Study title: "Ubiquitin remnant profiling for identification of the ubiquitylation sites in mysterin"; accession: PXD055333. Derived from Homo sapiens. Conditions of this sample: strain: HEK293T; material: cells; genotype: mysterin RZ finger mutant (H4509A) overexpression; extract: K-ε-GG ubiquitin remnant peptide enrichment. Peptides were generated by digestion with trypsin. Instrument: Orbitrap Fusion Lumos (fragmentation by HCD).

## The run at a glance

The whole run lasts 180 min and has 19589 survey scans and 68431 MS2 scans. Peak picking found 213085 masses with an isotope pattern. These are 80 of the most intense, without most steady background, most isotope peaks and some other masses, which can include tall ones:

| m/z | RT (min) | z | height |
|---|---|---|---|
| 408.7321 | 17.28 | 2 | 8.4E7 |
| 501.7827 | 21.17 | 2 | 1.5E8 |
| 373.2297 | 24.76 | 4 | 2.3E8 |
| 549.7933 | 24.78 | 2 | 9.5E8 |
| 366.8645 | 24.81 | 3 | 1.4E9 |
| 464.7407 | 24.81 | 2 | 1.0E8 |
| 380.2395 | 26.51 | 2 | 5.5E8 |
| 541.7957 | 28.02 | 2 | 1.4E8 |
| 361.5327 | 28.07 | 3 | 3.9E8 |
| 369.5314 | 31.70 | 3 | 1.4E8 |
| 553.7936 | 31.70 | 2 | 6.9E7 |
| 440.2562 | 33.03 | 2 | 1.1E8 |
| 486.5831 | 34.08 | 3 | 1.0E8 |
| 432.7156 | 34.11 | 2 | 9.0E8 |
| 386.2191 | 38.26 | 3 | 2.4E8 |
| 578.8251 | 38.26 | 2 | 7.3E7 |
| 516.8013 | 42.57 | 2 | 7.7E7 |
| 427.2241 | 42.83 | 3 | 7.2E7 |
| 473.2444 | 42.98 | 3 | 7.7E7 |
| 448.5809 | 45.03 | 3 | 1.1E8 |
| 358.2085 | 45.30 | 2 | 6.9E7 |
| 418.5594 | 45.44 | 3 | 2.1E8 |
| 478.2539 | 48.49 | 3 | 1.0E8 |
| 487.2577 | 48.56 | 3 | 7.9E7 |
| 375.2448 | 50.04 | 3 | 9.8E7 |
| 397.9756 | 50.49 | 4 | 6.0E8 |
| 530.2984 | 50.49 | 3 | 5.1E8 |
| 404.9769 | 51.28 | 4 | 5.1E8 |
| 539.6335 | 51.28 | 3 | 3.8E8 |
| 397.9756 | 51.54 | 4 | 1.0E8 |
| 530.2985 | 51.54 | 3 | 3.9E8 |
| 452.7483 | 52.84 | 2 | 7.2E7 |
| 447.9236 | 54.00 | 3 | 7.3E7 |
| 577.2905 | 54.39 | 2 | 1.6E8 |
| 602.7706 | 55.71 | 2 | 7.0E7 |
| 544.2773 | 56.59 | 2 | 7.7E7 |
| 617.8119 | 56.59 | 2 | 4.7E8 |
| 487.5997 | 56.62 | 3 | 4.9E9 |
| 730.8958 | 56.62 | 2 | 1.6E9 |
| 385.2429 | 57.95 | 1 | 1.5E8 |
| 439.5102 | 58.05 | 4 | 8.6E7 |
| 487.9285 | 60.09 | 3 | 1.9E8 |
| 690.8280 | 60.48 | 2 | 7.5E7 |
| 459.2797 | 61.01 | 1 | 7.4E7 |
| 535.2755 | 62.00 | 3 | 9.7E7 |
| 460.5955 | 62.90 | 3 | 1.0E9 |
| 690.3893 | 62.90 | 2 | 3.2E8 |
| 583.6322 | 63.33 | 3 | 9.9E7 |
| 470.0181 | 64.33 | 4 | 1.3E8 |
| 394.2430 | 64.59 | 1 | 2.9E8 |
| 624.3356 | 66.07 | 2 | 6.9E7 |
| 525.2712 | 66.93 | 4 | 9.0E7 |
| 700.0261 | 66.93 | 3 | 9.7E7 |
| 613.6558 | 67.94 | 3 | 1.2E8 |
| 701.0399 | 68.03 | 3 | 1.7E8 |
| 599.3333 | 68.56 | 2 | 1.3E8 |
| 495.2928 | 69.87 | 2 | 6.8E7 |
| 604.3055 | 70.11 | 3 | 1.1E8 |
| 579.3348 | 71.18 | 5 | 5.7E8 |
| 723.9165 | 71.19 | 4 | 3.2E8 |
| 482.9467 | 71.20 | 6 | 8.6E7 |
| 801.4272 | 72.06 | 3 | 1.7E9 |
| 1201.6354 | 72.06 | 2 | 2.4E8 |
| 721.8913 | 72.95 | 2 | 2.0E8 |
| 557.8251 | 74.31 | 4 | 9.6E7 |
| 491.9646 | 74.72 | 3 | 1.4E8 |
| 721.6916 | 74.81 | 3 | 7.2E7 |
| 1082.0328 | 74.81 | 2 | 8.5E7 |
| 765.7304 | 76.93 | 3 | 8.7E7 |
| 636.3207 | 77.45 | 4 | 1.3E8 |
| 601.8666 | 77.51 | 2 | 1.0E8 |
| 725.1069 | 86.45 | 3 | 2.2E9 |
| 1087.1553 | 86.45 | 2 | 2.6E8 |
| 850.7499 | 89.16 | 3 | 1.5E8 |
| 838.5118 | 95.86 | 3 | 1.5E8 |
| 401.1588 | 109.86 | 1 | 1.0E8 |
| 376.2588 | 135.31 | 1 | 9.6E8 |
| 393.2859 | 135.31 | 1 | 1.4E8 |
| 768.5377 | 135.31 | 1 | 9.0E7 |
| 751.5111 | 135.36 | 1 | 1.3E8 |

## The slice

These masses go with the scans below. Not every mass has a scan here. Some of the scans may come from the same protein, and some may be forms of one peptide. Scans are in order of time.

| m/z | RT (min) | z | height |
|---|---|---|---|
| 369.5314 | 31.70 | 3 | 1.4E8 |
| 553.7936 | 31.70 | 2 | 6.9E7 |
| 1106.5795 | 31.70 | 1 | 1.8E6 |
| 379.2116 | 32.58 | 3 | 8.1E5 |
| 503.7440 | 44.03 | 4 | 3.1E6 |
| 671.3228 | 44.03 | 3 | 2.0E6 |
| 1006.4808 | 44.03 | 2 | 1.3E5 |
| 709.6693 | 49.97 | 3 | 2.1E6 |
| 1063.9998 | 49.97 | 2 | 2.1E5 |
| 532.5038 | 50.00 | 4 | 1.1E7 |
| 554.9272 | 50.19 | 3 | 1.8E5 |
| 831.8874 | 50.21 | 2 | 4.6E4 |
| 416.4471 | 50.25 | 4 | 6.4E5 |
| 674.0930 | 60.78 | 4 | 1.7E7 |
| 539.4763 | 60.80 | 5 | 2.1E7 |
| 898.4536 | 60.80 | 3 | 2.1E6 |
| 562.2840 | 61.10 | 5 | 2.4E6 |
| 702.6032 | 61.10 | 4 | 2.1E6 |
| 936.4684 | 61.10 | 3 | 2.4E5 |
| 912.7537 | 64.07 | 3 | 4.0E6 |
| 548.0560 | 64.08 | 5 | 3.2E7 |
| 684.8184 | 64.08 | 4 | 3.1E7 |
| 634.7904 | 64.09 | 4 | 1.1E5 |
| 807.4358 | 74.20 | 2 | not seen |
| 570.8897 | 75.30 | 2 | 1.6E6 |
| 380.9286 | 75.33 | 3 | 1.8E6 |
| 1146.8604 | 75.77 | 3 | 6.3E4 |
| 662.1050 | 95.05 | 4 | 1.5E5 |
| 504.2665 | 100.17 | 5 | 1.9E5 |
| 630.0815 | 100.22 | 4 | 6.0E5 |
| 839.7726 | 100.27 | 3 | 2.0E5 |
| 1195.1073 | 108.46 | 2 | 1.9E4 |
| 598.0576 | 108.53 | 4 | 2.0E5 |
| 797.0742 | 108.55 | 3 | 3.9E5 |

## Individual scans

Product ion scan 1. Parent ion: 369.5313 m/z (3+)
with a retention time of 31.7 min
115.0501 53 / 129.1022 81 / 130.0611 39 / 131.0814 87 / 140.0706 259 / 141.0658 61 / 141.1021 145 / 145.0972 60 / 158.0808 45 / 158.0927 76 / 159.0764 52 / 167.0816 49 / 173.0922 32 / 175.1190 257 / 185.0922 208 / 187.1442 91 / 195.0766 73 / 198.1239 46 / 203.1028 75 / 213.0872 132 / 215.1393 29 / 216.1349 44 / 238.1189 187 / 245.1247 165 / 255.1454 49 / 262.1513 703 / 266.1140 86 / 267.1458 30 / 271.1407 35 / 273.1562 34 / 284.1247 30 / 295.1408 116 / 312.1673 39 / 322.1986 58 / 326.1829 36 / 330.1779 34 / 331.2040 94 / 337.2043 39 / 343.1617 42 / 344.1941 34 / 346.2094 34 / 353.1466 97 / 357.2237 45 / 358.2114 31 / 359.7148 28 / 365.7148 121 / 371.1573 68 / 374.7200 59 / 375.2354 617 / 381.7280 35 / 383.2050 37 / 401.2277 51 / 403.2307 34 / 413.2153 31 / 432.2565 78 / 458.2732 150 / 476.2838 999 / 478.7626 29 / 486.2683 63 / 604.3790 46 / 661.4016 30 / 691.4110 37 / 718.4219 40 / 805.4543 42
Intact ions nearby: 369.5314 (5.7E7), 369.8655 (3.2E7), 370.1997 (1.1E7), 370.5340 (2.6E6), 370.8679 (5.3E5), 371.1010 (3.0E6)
Explained peaks:
131.08,internal AS-CO
141.07,internal AS-H2O
145.10,internal TA-CO
158.09,y_1-NH3
159.08,internal AS
173.09,internal TA
175.12,y_1
187.14,internal TL-CO
203.10,a_2
213.09,b_2-H2O
215.14,internal TL
245.12,y_2-NH3
262.15,y_2
284.12,b_3-H2O
312.17,internal SK[GG]-H2O
326.18,internal K[GG]T-H2O
330.18,internal SK[GG]
344.19,internal K[GG]T
357.22,y_3-H2O
358.21,y_3-NH3
359.71,y_5(2+)
371.16,b_4-H2O
375.24,y_3
403.23,y_6(2+)
458.27,y_4-H2O
476.28,y_4
718.42,y_5
805.45,y_6
Suggested sequence: ETASK[GG]TLSR
Match confidence: 0.99
Protein: E3 ubiquitin-protein ligase RNF213 (RNF213, Q63HN8)

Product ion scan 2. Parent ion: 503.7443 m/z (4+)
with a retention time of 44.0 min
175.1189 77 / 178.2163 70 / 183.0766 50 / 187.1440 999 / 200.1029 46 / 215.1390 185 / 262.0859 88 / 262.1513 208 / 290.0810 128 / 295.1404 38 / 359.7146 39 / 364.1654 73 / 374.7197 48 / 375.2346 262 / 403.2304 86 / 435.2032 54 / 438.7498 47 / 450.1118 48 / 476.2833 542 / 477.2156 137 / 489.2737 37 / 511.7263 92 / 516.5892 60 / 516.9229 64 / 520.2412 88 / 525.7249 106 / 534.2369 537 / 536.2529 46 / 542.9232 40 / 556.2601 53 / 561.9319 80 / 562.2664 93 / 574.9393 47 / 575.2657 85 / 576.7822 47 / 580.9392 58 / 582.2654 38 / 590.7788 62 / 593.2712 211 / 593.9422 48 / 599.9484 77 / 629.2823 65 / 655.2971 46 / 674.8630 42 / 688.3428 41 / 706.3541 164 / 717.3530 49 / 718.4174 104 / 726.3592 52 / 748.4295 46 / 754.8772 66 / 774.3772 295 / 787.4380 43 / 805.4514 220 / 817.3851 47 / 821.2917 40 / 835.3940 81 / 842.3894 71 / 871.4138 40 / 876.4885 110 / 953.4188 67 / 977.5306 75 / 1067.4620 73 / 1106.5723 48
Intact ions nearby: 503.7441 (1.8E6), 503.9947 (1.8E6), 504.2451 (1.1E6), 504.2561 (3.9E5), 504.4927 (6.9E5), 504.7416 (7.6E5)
Compared with scan 1, this peptide measures about 905.38 Da heavier. The peaks in common include scan 1's y_1, y_2, y_3, y_4, y_5, y_5(2+), y_6 and y_6(2+).
Explained peaks:
175.12,y_1
187.14,a_2
215.14,b_2
262.09,internal C[Carbamidomethyl]E-CO
262.15,y_2
290.08,internal C[Carbamidomethyl]E
359.71,y_5(2+)
375.23,y_3
403.23,y_6(2+)
438.75,y_7(2+)
450.11,internal C[Carbamidomethyl]EC[Carbamidomethyl]
476.28,y_4
489.27,y_8(2+)
599.95,y_13(3+)
674.86,y_10(2+)
718.42,y_5
754.88,y_11(2+)
787.44,y_6-H2O
805.45,y_6
876.49,y_7
977.53,y_8
1106.57,y_9
Suggested sequence: TLC[Carbamidomethyl]EC[Carbamidomethyl]K[GG]ETASK[GG]TLSR
Match confidence: 0.90
Protein: E3 ubiquitin-protein ligase RNF213 (RNF213, Q63HN8)

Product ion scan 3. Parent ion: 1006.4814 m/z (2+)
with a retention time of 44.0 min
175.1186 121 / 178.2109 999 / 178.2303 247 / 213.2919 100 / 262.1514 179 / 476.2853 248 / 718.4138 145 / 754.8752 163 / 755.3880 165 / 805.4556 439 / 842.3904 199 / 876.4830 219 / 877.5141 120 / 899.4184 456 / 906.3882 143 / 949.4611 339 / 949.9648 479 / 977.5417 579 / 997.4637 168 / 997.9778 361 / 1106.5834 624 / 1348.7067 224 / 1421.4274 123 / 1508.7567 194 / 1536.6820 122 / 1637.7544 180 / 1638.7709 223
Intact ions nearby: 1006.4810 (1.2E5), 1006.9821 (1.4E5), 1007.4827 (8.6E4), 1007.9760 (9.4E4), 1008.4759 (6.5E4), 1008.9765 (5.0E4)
The same neutral mass as scan 2, at another charge and at about the same time. The peaks in common include that scan's y_2, y_4, y_5, y_6, y_7, y_8, y_9 and y_11(2+).
Explained peaks:
175.12,y_1
262.15,y_2
476.29,y_4
718.41,y_5
754.88,y_11(2+)
805.46,y_6
876.48,y_7
899.42,y_13(2+)
906.39,b_6
977.54,y_8
997.46,prec-H2O(2+)
997.98,prec-NH3(2+)
1106.58,y_9
1348.71,y_10
1508.76,y_11
1536.68,b_11
1637.75,b_12
1638.77,b_12 13C
Suggested sequence: TLC[Carbamidomethyl]EC[Carbamidomethyl]K[GG]ETASK[GG]TLSR
Match confidence: 0.90
Protein: E3 ubiquitin-protein ligase RNF213 (RNF213, Q63HN8)

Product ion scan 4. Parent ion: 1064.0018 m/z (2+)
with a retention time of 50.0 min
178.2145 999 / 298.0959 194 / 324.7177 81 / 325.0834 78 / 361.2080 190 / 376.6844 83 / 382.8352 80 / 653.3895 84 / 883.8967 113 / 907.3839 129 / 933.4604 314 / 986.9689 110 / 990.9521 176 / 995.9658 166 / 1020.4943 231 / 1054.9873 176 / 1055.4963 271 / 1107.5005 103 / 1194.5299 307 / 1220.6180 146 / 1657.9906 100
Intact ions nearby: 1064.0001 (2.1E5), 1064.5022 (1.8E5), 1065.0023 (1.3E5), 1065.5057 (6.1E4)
Explained peaks:
298.10,b_2
361.21,y_3
883.90,b_14(2+)
907.38,b_6
933.46,y_8
990.95,b_16(2+)
1020.49,y_9
1054.99,prec-H2O(2+)
1055.50,prec-NH3(2+)
1107.50,b_8
1194.53,b_9
1220.62,y_11
Suggested sequence: HC[Carbamidomethyl]EHTK[GG]SLSPFNDVVDK
Match confidence: 0.90
Protein: E3 ubiquitin-protein ligase RNF213 (RNF213, Q63HN8)

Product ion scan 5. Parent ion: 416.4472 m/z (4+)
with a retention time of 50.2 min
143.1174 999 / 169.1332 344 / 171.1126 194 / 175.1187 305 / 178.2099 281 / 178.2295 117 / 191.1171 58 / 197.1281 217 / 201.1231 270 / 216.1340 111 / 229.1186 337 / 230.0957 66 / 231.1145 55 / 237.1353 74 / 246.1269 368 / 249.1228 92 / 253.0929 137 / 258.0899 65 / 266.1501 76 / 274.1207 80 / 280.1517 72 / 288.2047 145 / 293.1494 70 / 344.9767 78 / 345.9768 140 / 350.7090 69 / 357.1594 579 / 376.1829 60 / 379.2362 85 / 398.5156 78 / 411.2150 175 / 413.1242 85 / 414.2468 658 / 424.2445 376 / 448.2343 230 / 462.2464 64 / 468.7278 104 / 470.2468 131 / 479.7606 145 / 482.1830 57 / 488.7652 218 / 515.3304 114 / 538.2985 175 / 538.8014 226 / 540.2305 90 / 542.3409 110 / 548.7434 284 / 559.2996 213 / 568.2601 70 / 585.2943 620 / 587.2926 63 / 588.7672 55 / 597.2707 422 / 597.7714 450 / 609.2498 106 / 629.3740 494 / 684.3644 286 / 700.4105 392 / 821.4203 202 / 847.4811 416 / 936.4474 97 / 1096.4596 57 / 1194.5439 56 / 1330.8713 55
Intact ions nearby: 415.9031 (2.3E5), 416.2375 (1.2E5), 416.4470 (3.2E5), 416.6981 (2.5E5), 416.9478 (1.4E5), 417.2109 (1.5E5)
Explained peaks:
169.13,a_2
175.12,y_1
197.13,b_2
288.20,y_2
293.15,y_4(2+)
357.16,b_3
398.52,y_9(3+)
411.22,y_6(2+)
413.12,internal C[Carbamidomethyl]DH
448.23,y_3
468.73,y_7(2+)
470.25,b_4
540.23,y_8-NH3(2+)
548.74,y_8(2+)
568.26,y_4-NH3
585.29,y_4
597.27,y_9(2+)
597.77,y_9(2+) 13C
609.25,internal PC[Carbamidomethyl]DHV
684.36,y_5
821.42,y_6
936.45,y_7
Suggested sequence: PVC[Carbamidomethyl]LPC[Carbamidomethyl]DHVHC[Carbamidomethyl]LR
Match confidence: 0.99
Protein: E3 ubiquitin-protein ligase RNF213 (RNF213, Q63HN8)

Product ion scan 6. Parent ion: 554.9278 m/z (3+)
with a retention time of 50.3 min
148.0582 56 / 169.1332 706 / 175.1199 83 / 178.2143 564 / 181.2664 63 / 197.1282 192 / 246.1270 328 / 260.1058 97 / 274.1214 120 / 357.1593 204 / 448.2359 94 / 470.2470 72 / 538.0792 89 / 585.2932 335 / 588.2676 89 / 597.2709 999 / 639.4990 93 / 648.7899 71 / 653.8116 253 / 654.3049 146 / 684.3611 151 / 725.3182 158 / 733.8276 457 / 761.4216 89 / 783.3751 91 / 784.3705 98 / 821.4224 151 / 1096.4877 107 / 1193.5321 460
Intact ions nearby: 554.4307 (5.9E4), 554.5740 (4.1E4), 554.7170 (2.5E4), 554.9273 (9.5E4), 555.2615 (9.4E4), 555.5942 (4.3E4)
The same neutral mass as scan 5, at another charge and at about the same time. Shared peaks include that scan's b_3, b_4, y_1, y_3, y_4, y_5, y_6 and y_9(2+).
Explained peaks:
169.13,a_2
175.12,y_1
197.13,b_2
246.13,internal C[Carbamidomethyl]L-CO
260.11,internal VC[Carbamidomethyl]
274.12,internal C[Carbamidomethyl]L
357.16,b_3
448.24,y_3
470.25,b_4
585.29,y_4
588.27,y_9-H2O(2+)
597.27,y_9(2+)
653.81,y_10(2+)
684.36,y_5
725.32,y_11-NH3(2+)
733.83,y_11(2+)
821.42,y_6
1096.49,y_8
1193.53,y_9
Suggested sequence: PVC[Carbamidomethyl]LPC[Carbamidomethyl]DHVHC[Carbamidomethyl]LR
Match confidence: 0.99
Protein: E3 ubiquitin-protein ligase RNF213 (RNF213, Q63HN8)

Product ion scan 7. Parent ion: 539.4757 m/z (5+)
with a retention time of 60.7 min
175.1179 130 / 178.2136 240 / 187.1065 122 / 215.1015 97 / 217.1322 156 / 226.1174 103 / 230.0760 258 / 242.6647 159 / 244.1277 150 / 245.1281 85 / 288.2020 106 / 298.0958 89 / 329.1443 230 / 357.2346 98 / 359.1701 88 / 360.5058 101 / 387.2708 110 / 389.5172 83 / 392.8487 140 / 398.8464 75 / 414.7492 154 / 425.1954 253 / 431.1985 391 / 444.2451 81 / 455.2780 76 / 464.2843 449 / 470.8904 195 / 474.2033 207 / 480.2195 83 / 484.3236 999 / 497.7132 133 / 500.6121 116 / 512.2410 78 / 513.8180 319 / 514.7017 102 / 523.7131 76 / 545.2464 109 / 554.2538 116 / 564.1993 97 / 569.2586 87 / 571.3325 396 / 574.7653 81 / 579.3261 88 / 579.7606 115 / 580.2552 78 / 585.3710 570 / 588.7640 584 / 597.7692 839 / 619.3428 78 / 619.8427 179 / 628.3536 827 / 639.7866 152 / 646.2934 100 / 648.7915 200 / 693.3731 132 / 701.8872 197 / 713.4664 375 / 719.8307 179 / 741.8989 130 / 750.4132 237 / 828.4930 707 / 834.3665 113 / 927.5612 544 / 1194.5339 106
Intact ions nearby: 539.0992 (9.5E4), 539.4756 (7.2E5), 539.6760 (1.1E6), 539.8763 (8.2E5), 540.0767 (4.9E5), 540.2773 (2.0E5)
Against scan 4, the neutral mass is about 566.35 Da heavier. Shared peaks include scan 4's b_2 and b_9. Moved by the same mass: scan 4's y_3 to 927.56 (y_8 here).
Explained peaks:
175.12,y_1
187.11,internal DV-CO
215.10,internal DV
217.13,internal PF-CO
230.08,internal ND
242.66,y_4(2+)
244.13,internal DK
245.13,internal PF
288.20,y_2
298.10,b_2
329.14,internal NDV
357.23,y_6(2+)
359.17,internal PFN
387.27,y_3
398.85,b_9(3+)
414.75,y_7(2+)
431.20,b_10(3+)
444.25,internal VDKT
455.28,y_8-H2O(2+)
464.28,y_8(2+)
480.22,b_11(3+)
484.32,y_4
497.71,b_7(2+)
500.61,y_13(3+)
513.82,y_9(2+)
545.25,b_8-H2O(2+)
554.25,b_8(2+)
564.20,b_4
571.33,y_10(2+)
585.37,y_5
588.76,b_9-H2O(2+)
597.77,b_9(2+)
619.34,y_11-H2O(2+)
619.84,y_11-NH3(2+)
628.35,y_11(2+)
646.29,b_10(2+)
693.37,y_12-NH3(2+)
701.89,y_12(2+)
713.47,y_6
719.83,b_11(2+)
741.90,y_13-NH3(2+)
750.41,y_13(2+)
828.49,y_7
834.37,b_13(2+)
927.56,y_8
1194.53,b_9
Suggested sequence: HC[Carbamidomethyl]EHTK[GG]SLSPFNDVVDKTPVIR
Match confidence: 0.99
Protein: E3 ubiquitin-protein ligase RNF213 (RNF213, Q63HN8)

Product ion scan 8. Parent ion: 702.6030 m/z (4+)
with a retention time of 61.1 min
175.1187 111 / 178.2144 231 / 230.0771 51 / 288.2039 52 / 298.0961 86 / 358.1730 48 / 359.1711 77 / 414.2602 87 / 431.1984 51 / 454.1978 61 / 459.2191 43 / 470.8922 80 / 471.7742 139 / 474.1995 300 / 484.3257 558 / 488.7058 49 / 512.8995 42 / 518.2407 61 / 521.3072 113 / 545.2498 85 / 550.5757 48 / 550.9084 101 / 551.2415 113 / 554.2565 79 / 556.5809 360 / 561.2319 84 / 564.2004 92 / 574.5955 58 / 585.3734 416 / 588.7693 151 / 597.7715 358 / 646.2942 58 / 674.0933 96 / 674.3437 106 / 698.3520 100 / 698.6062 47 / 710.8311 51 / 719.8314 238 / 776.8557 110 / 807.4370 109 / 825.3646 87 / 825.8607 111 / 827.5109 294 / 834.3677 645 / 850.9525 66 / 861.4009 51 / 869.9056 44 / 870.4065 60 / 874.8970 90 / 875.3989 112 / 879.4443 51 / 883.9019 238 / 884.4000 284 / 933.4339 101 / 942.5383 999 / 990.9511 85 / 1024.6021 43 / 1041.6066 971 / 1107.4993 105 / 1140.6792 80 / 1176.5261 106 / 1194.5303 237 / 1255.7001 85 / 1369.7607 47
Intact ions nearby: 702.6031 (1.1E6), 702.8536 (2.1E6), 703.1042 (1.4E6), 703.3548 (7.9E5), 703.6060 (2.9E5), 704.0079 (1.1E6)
Compared with scan 7, this peptide measures about 114.04 Da heavier. The peaks in common include that scan's b_10(2+), b_10(3+), b_11(2+), b_13(2+), y_1, y_2, y_4 and y_5. Moved by the same mass, divided by the ion's charge: that scan's b_11(3+) to 518.24 (b_12(3+) here), y_6 to 827.51, y_6(2+) to 414.26, y_7 to 942.54, y_7(2+) to 471.77.
Explained peaks:
175.12,y_1
230.08,internal ND
288.20,y_2
298.10,b_2
358.17,internal DK[GG]
359.17,internal PFN
414.26,y_6(2+)
431.20,b_10(3+)
454.20,b_6(2+)
459.22,internal DK[GG]T
471.77,y_7(2+)
474.20,internal PFND
484.33,y_4
488.71,b_7-H2O(2+)
518.24,b_12(3+)
521.31,y_8(2+)
545.25,b_8-H2O(2+)
554.26,b_8(2+)
556.58,b_13(3+)
564.20,b_4
585.37,y_5
588.77,b_9-H2O(2+)
597.77,b_9(2+)
646.29,b_10(2+)
698.35,prec-NH3(4+)
698.61,prec-NH3(4+) 13C
710.83,b_11-H2O(2+)
719.83,b_11(2+)
776.86,b_12(2+)
807.44,y_13(2+)
825.36,b_13-H2O(2+)
825.86,b_13-NH3(2+)
827.51,y_6
834.37,b_13(2+)
850.95,y_14(2+)
874.90,b_14-H2O(2+)
875.40,b_14-H2O(2+) 13C
883.90,b_14(2+)
884.40,b_14(2+) 13C
933.43,b_15(2+)
942.54,y_7
990.95,b_16(2+)
1041.61,y_8
1107.50,b_8
1140.68,y_9
1176.53,b_9-H2O
1194.53,b_9
1255.70,y_10
1369.76,y_11
Suggested sequence: HC[Carbamidomethyl]EHTK[GG]SLSPFNDVVDK[GG]TPVIR
Match confidence: 0.90
Protein: E3 ubiquitin-protein ligase RNF213 (RNF213, Q63HN8)

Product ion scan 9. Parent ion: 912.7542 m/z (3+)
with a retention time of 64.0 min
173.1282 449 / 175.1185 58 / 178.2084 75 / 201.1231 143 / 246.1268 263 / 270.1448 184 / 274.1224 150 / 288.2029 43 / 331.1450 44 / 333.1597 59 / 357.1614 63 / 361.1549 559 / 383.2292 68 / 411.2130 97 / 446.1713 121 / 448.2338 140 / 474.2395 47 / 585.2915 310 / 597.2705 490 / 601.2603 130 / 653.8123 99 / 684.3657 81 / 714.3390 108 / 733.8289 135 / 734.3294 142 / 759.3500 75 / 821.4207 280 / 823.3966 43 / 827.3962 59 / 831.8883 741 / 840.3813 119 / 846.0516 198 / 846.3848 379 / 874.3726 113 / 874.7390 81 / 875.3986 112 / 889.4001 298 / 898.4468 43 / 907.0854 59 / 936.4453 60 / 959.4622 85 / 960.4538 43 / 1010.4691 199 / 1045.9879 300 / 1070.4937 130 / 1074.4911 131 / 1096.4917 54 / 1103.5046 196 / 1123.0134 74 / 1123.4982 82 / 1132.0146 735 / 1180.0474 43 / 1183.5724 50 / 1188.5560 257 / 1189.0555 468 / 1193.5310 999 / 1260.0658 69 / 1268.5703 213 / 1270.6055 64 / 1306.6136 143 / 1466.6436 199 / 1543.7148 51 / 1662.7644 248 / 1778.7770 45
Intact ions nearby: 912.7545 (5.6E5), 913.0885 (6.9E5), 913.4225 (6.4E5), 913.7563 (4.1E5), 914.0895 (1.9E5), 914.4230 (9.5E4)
Compared with scan 6, this peptide measures about 1073.48 Da heavier. The peaks in common include that scan's y_3, y_4, y_5, y_6, y_9, y_9(2+), y_10(2+) and y_11(2+). Moved by the same mass: that scan's b_2 to 1270.61 (b_11 here), b_4 to 1543.71 (b_13 here).
Explained peaks:
173.13,a_2
175.12,y_1
201.12,b_2
246.13,internal IC[Carbamidomethyl]-CO
274.12,internal IC[Carbamidomethyl]
288.20,y_2
331.15,internal C[Carbamidomethyl]LG
333.16,a_3
357.16,internal PVC[Carbamidomethyl]
361.15,b_3
411.21,y_6(2+)
446.17,internal C[Carbamidomethyl]LGD
448.23,y_3
474.24,b_4
585.29,y_4
597.27,y_9(2+)
653.81,y_10(2+)
684.37,y_5
733.83,y_11(2+)
734.33,y_11(2+) 13C
821.42,y_6
831.89,y_13(2+)
846.05,y_20(3+)
846.38,y_20(3+) 13C
889.40,y_14(2+)
907.09,prec-NH3(3+)
936.45,y_7
959.46,b_8
1010.47,y_15(2+)
1045.99,y_16(2+)
1074.49,b_9
1103.50,y_17(2+)
1123.01,y_18-H2O(2+)
1123.50,y_18-NH3(2+)
1132.01,y_18(2+)
1180.05,y_19-NH3(2+)
1188.56,y_19(2+)
1189.06,y_19(2+) 13C
1193.53,y_9
1260.07,y_20-NH3(2+)
1268.57,y_20(2+)
1270.61,b_11
1306.61,y_10
1466.64,y_11
1543.71,b_13
1662.76,y_13
Suggested sequence: SIC[Carbamidomethyl]LGDAK[GG]DPVC[Carbamidomethyl]LPC[Carbamidomethyl]DHVHC[Carbamidomethyl]LR
Match confidence: 0.99
Protein: E3 ubiquitin-protein ligase RNF213 (RNF213, Q63HN8)

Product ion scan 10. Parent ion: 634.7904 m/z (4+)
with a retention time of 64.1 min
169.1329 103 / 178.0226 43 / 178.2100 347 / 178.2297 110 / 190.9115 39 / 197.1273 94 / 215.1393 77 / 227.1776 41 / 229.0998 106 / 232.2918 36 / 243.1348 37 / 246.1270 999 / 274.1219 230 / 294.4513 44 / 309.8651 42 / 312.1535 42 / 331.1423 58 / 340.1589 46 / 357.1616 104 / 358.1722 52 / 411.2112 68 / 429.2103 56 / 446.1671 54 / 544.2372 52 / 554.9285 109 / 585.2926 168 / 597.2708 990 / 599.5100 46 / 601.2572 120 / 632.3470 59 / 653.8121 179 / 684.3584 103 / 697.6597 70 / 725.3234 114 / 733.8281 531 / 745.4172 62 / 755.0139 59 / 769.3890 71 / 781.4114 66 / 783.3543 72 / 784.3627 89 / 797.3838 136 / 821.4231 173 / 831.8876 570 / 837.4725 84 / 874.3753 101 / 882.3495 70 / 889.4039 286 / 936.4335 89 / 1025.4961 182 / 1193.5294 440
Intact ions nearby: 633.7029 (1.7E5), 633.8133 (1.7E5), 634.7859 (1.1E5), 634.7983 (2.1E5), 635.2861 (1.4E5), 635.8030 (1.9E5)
Relative to scan 9, the neutral mass is about 200.11 Da lighter. Recurring here: that scan's y_6(2+), y_7, y_9, y_9(2+), y_10(2+), y_11(2+), y_13(2+) and y_14(2+). Shifted by that mass: scan 9's b_9 to 874.38 (b_7 here).
Explained peaks:
169.13,internal PV-CO
197.13,internal PV
246.13,a_2
274.12,b_2
312.15,internal DPV
331.14,b_3
357.16,internal PVC[Carbamidomethyl]
358.17,internal K[GG]D
411.21,y_6(2+)
429.21,internal DAK[GG]
446.17,b_4
544.24,internal DAK[GG]D
554.93,y_13(3+)
585.29,y_4
597.27,y_9(2+)
653.81,y_10(2+)
684.36,y_5
697.66,y_16(3+)
725.32,y_11-NH3(2+)
733.83,y_11(2+)
755.01,y_18(3+)
783.35,y_12(2+)
821.42,y_6
831.89,y_13(2+)
874.38,b_7
889.40,y_14(2+)
936.43,y_7
1193.53,y_9
Suggested sequence: C[Carbamidomethyl]LGDAK[GG]DPVC[Carbamidomethyl]LPC[Carbamidomethyl]DHVHC[Carbamidomethyl]LR
Match confidence: 0.99
Protein: E3 ubiquitin-protein ligase RNF213 (RNF213, Q63HN8)

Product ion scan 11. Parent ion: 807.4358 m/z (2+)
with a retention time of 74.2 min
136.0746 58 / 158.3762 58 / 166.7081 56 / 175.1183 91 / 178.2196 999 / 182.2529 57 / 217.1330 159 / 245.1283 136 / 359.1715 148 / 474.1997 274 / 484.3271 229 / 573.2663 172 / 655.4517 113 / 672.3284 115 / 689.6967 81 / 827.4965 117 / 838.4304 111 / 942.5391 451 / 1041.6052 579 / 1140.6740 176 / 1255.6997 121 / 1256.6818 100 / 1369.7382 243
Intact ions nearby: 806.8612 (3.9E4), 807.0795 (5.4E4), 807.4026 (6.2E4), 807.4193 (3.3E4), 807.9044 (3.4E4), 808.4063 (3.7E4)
Relative to scan 8, the neutral mass is about 1193.53 Da lighter. Shared peaks include scan 8's y_1, y_4, y_6, y_7, y_8, y_9, y_10 and y_11.
Explained peaks:
175.12,y_1
217.13,a_2
245.13,b_2
359.17,b_3
474.20,b_4
484.33,y_4
573.27,b_5
672.33,b_6
827.50,y_6
942.54,y_7
1041.61,y_8
1140.67,y_9
1255.70,y_10
1369.74,y_11
Suggested sequence: PFNDVVDK[GG]TPVIR
Match confidence: 0.99
Protein: E3 ubiquitin-protein ligase RNF213 (RNF213, Q63HN8)

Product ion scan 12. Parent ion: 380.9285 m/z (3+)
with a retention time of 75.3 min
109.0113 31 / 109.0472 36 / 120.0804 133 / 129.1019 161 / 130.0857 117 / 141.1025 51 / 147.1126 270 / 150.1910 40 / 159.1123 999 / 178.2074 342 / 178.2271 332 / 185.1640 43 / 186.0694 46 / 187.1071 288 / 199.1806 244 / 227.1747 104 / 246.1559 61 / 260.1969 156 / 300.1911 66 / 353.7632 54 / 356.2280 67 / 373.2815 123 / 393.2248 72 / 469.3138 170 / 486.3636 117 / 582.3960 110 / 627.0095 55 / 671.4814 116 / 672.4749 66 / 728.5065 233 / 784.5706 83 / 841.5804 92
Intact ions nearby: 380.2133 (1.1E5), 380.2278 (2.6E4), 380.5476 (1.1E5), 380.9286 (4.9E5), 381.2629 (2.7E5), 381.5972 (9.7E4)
Explained peaks:
129.10,y_1-H2O
130.09,y_1-NH3
147.11,y_1
159.11,a_2
187.11,b_2
199.18,internal IL-CO
227.17,internal IL
260.20,y_2
300.19,b_3
356.23,internal LK[GG]
373.28,y_3
469.31,internal ILK[GG]
486.36,y_4
582.40,internal ILK[GG]L
728.51,y_5
841.58,y_6
Suggested sequence: SVILK[GG]LLLK
Match confidence: 0.99
Protein: E3 ubiquitin-protein ligase RNF213 (RNF213, Q63HN8)

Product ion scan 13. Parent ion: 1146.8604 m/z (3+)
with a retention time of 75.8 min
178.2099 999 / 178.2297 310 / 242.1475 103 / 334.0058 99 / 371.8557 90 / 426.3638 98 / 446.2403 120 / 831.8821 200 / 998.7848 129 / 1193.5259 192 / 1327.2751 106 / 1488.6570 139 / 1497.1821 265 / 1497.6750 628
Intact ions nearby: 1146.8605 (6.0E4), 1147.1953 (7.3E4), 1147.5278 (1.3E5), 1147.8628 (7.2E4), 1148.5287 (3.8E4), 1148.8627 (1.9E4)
Explained peaks:
446.24,b_4
831.88,y_13(2+)
1193.53,y_9
1488.66,y_24-NH3(2+)
1497.18,y_24(2+)
1497.68,y_24(2+) 13C
Suggested sequence: FGIQPC[Carbamidomethyl]SIC[Carbamidomethyl]LGDAK[GG]DPVC[Carbamidomethyl]LPC[Carbamidomethyl]DHVHC[Carbamidomethyl]LR
Match confidence: 0.60
Other possibilities: other (prob. 0.40)
Protein: E3 ubiquitin-protein ligase RNF213 (RNF213, Q63HN8), if the peptide is right

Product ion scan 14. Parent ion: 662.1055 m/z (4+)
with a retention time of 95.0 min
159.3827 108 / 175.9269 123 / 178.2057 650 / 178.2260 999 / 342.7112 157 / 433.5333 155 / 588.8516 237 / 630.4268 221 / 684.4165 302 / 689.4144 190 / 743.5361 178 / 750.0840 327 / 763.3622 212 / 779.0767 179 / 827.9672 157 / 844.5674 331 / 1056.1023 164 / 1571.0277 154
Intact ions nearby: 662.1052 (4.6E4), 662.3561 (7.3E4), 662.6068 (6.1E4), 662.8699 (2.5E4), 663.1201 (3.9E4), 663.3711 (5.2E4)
Explained peaks:
630.43,y_4
689.41,y_10(2+)
750.08,y_17(3+)
763.36,b_12(2+)
844.57,y_6
1056.10,y_16(2+)
Suggested sequence: YSFHDVKDYIQEYLTLLK[GG]KK
Match confidence: 0.45
Other possibilities: YSFHDVKDYIQEYLTLLKK[GG]K (prob. 0.40); other (prob. 0.15)
The site of the modification is ambiguous.
Protein: E3 ubiquitin-protein ligase RNF213 (RNF213, Q63HN8)

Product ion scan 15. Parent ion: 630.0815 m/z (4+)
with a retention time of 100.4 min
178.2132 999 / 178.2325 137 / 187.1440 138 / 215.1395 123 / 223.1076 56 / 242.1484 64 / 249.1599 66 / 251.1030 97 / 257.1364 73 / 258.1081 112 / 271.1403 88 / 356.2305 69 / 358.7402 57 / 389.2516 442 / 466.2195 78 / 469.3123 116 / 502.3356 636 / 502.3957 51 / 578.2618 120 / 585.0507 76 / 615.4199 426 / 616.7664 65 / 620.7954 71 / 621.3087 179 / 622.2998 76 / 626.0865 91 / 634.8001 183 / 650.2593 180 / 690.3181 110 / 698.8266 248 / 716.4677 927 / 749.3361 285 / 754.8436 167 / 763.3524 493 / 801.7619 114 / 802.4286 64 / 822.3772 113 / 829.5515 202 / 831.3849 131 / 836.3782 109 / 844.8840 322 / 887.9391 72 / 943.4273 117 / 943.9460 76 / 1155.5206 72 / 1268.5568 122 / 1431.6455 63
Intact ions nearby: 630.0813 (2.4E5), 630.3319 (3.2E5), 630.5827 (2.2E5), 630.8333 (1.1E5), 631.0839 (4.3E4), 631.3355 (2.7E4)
Explained peaks:
187.14,internal LT-CO
215.14,internal LT
223.11,a_2
242.15,internal IQ
251.10,b_2
258.11,internal QE
356.23,internal LK[GG]
358.74,y_5(2+)
389.25,y_2
466.22,b_11(3+)
469.31,internal LLK[GG]
502.34,y_3
578.26,b_9(2+)
615.42,y_4
634.80,b_10(2+)
650.26,b_5
690.32,b_11-NH3(2+)
698.83,b_11(2+)
716.47,y_5
754.84,b_12-NH3(2+)
763.35,b_12(2+)
829.55,y_6
836.38,b_13-NH3(2+)
844.88,b_13(2+)
1155.52,b_9
Suggested sequence: YSFHDVKDYIQEYLTLLK[GG]K
Match confidence: 0.95
Protein: E3 ubiquitin-protein ligase RNF213 (RNF213, Q63HN8)

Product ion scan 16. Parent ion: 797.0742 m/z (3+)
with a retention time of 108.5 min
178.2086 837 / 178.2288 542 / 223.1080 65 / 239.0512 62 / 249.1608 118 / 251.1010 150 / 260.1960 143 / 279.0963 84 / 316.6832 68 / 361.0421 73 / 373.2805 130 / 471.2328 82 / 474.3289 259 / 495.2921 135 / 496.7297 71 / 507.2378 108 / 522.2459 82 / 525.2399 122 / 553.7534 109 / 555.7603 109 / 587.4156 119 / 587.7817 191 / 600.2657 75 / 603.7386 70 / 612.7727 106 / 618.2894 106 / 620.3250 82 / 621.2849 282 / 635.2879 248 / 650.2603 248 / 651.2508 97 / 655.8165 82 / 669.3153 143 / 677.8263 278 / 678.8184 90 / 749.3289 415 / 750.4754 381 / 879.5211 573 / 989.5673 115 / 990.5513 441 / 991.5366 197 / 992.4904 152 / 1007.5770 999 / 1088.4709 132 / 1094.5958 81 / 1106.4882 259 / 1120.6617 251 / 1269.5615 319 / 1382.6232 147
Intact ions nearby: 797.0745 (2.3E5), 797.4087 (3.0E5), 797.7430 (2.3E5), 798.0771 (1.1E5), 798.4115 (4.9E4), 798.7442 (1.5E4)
Explained peaks:
223.11,a_2
251.10,b_2
260.20,y_2
279.10,internal DY
373.28,y_3
474.33,y_4
495.29,y_8-H2O(2+)
553.75,b_8(2+)
587.42,y_5
635.29,b_9(2+)
650.26,b_5
749.33,b_6
750.48,y_6
879.52,y_7
989.57,y_8-H2O
990.55,y_8-NH3
1007.58,y_8
1088.47,b_8-H2O
1106.49,b_8
1120.66,y_9
1269.56,b_9
1382.62,b_10
Suggested sequence: YSFHDVK[GG]DYIQEYLTLLK
Match confidence: 0.99
Protein: E3 ubiquitin-protein ligase RNF213 (RNF213, Q63HN8)

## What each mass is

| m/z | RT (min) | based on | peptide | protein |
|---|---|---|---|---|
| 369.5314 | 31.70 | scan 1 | ETASK[GG]TLSR | RNF213 |
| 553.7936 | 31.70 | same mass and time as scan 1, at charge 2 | ETASK[GG]TLSR | RNF213 |
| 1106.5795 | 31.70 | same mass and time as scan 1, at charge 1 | ETASK[GG]TLSR | RNF213 |
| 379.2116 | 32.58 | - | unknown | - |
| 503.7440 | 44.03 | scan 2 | TLC[Carbamidomethyl]EC[Carbamidomethyl]K[GG]ETASK[GG]TLSR | RNF213 |
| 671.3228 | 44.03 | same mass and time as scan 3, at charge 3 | TLC[Carbamidomethyl]EC[Carbamidomethyl]K[GG]ETASK[GG]TLSR | RNF213 |
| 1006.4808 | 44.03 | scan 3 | TLC[Carbamidomethyl]EC[Carbamidomethyl]K[GG]ETASK[GG]TLSR | RNF213 |
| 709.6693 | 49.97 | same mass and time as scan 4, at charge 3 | HC[Carbamidomethyl]EHTK[GG]SLSPFNDVVDK | RNF213 |
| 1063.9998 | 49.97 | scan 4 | HC[Carbamidomethyl]EHTK[GG]SLSPFNDVVDK | RNF213 |
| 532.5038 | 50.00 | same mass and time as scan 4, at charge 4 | HC[Carbamidomethyl]EHTK[GG]SLSPFNDVVDK | RNF213 |
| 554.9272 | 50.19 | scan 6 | PVC[Carbamidomethyl]LPC[Carbamidomethyl]DHVHC[Carbamidomethyl]LR | RNF213 |
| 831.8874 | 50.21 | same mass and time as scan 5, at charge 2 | PVC[Carbamidomethyl]LPC[Carbamidomethyl]DHVHC[Carbamidomethyl]LR | RNF213 |
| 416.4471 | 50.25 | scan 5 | PVC[Carbamidomethyl]LPC[Carbamidomethyl]DHVHC[Carbamidomethyl]LR | RNF213 |
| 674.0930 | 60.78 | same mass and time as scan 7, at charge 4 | HC[Carbamidomethyl]EHTK[GG]SLSPFNDVVDKTPVIR | RNF213 |
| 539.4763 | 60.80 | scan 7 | HC[Carbamidomethyl]EHTK[GG]SLSPFNDVVDKTPVIR | RNF213 |
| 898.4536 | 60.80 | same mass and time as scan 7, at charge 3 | HC[Carbamidomethyl]EHTK[GG]SLSPFNDVVDKTPVIR | RNF213 |
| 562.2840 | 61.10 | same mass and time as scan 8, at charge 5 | HC[Carbamidomethyl]EHTK[GG]SLSPFNDVVDK[GG]TPVIR | RNF213 |
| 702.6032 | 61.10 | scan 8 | HC[Carbamidomethyl]EHTK[GG]SLSPFNDVVDK[GG]TPVIR | RNF213 |
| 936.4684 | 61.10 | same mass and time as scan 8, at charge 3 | HC[Carbamidomethyl]EHTK[GG]SLSPFNDVVDK[GG]TPVIR | RNF213 |
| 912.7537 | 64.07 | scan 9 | SIC[Carbamidomethyl]LGDAK[GG]DPVC[Carbamidomethyl]LPC[Carbamidomethyl]DHVHC[Carbamidomethyl]LR | RNF213 |
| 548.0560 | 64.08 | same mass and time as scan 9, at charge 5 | SIC[Carbamidomethyl]LGDAK[GG]DPVC[Carbamidomethyl]LPC[Carbamidomethyl]DHVHC[Carbamidomethyl]LR | RNF213 |
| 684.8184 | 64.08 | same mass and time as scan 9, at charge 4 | SIC[Carbamidomethyl]LGDAK[GG]DPVC[Carbamidomethyl]LPC[Carbamidomethyl]DHVHC[Carbamidomethyl]LR | RNF213 |
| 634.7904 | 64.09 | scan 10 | C[Carbamidomethyl]LGDAK[GG]DPVC[Carbamidomethyl]LPC[Carbamidomethyl]DHVHC[Carbamidomethyl]LR | RNF213 |
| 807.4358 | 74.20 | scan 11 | PFNDVVDK[GG]TPVIR | RNF213 |
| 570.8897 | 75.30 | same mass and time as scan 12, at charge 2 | SVILK[GG]LLLK | RNF213 |
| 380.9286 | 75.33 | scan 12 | SVILK[GG]LLLK | RNF213 |
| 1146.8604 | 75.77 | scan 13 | FGIQPC[Carbamidomethyl]SIC[Carbamidomethyl]LGDAK[GG]DPVC[Carbamidomethyl]LPC[Carbamidomethyl]DHVHC[Carbamidomethyl]LR (uncertain) | RNF213, if the peptide is right |
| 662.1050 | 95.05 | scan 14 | YSFHDVKDYIQEYLTLLK[GG]KK (site uncertain) | RNF213 |
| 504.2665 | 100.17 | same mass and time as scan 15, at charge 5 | YSFHDVKDYIQEYLTLLK[GG]K | RNF213 |
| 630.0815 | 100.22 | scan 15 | YSFHDVKDYIQEYLTLLK[GG]K | RNF213 |
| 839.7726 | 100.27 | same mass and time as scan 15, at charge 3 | YSFHDVKDYIQEYLTLLK[GG]K | RNF213 |
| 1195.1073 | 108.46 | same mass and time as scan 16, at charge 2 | YSFHDVK[GG]DYIQEYLTLLK | RNF213 |
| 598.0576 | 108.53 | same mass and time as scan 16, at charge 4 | YSFHDVK[GG]DYIQEYLTLLK | RNF213 |
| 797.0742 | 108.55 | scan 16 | YSFHDVK[GG]DYIQEYLTLLK | RNF213 |

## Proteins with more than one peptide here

- Scans 1, 2, 3, 4, 5, 6, 7, 8, 9, 10, 11, 12, 14, 15 and 16: 12 peptides of E3 ubiquitin-protein ligase RNF213 (RNF213, Q63HN8). These scans cover residues 3977-3991, 3998-4019 and 4110-4160 of its 5207 residues. Scan 13 may belong here too.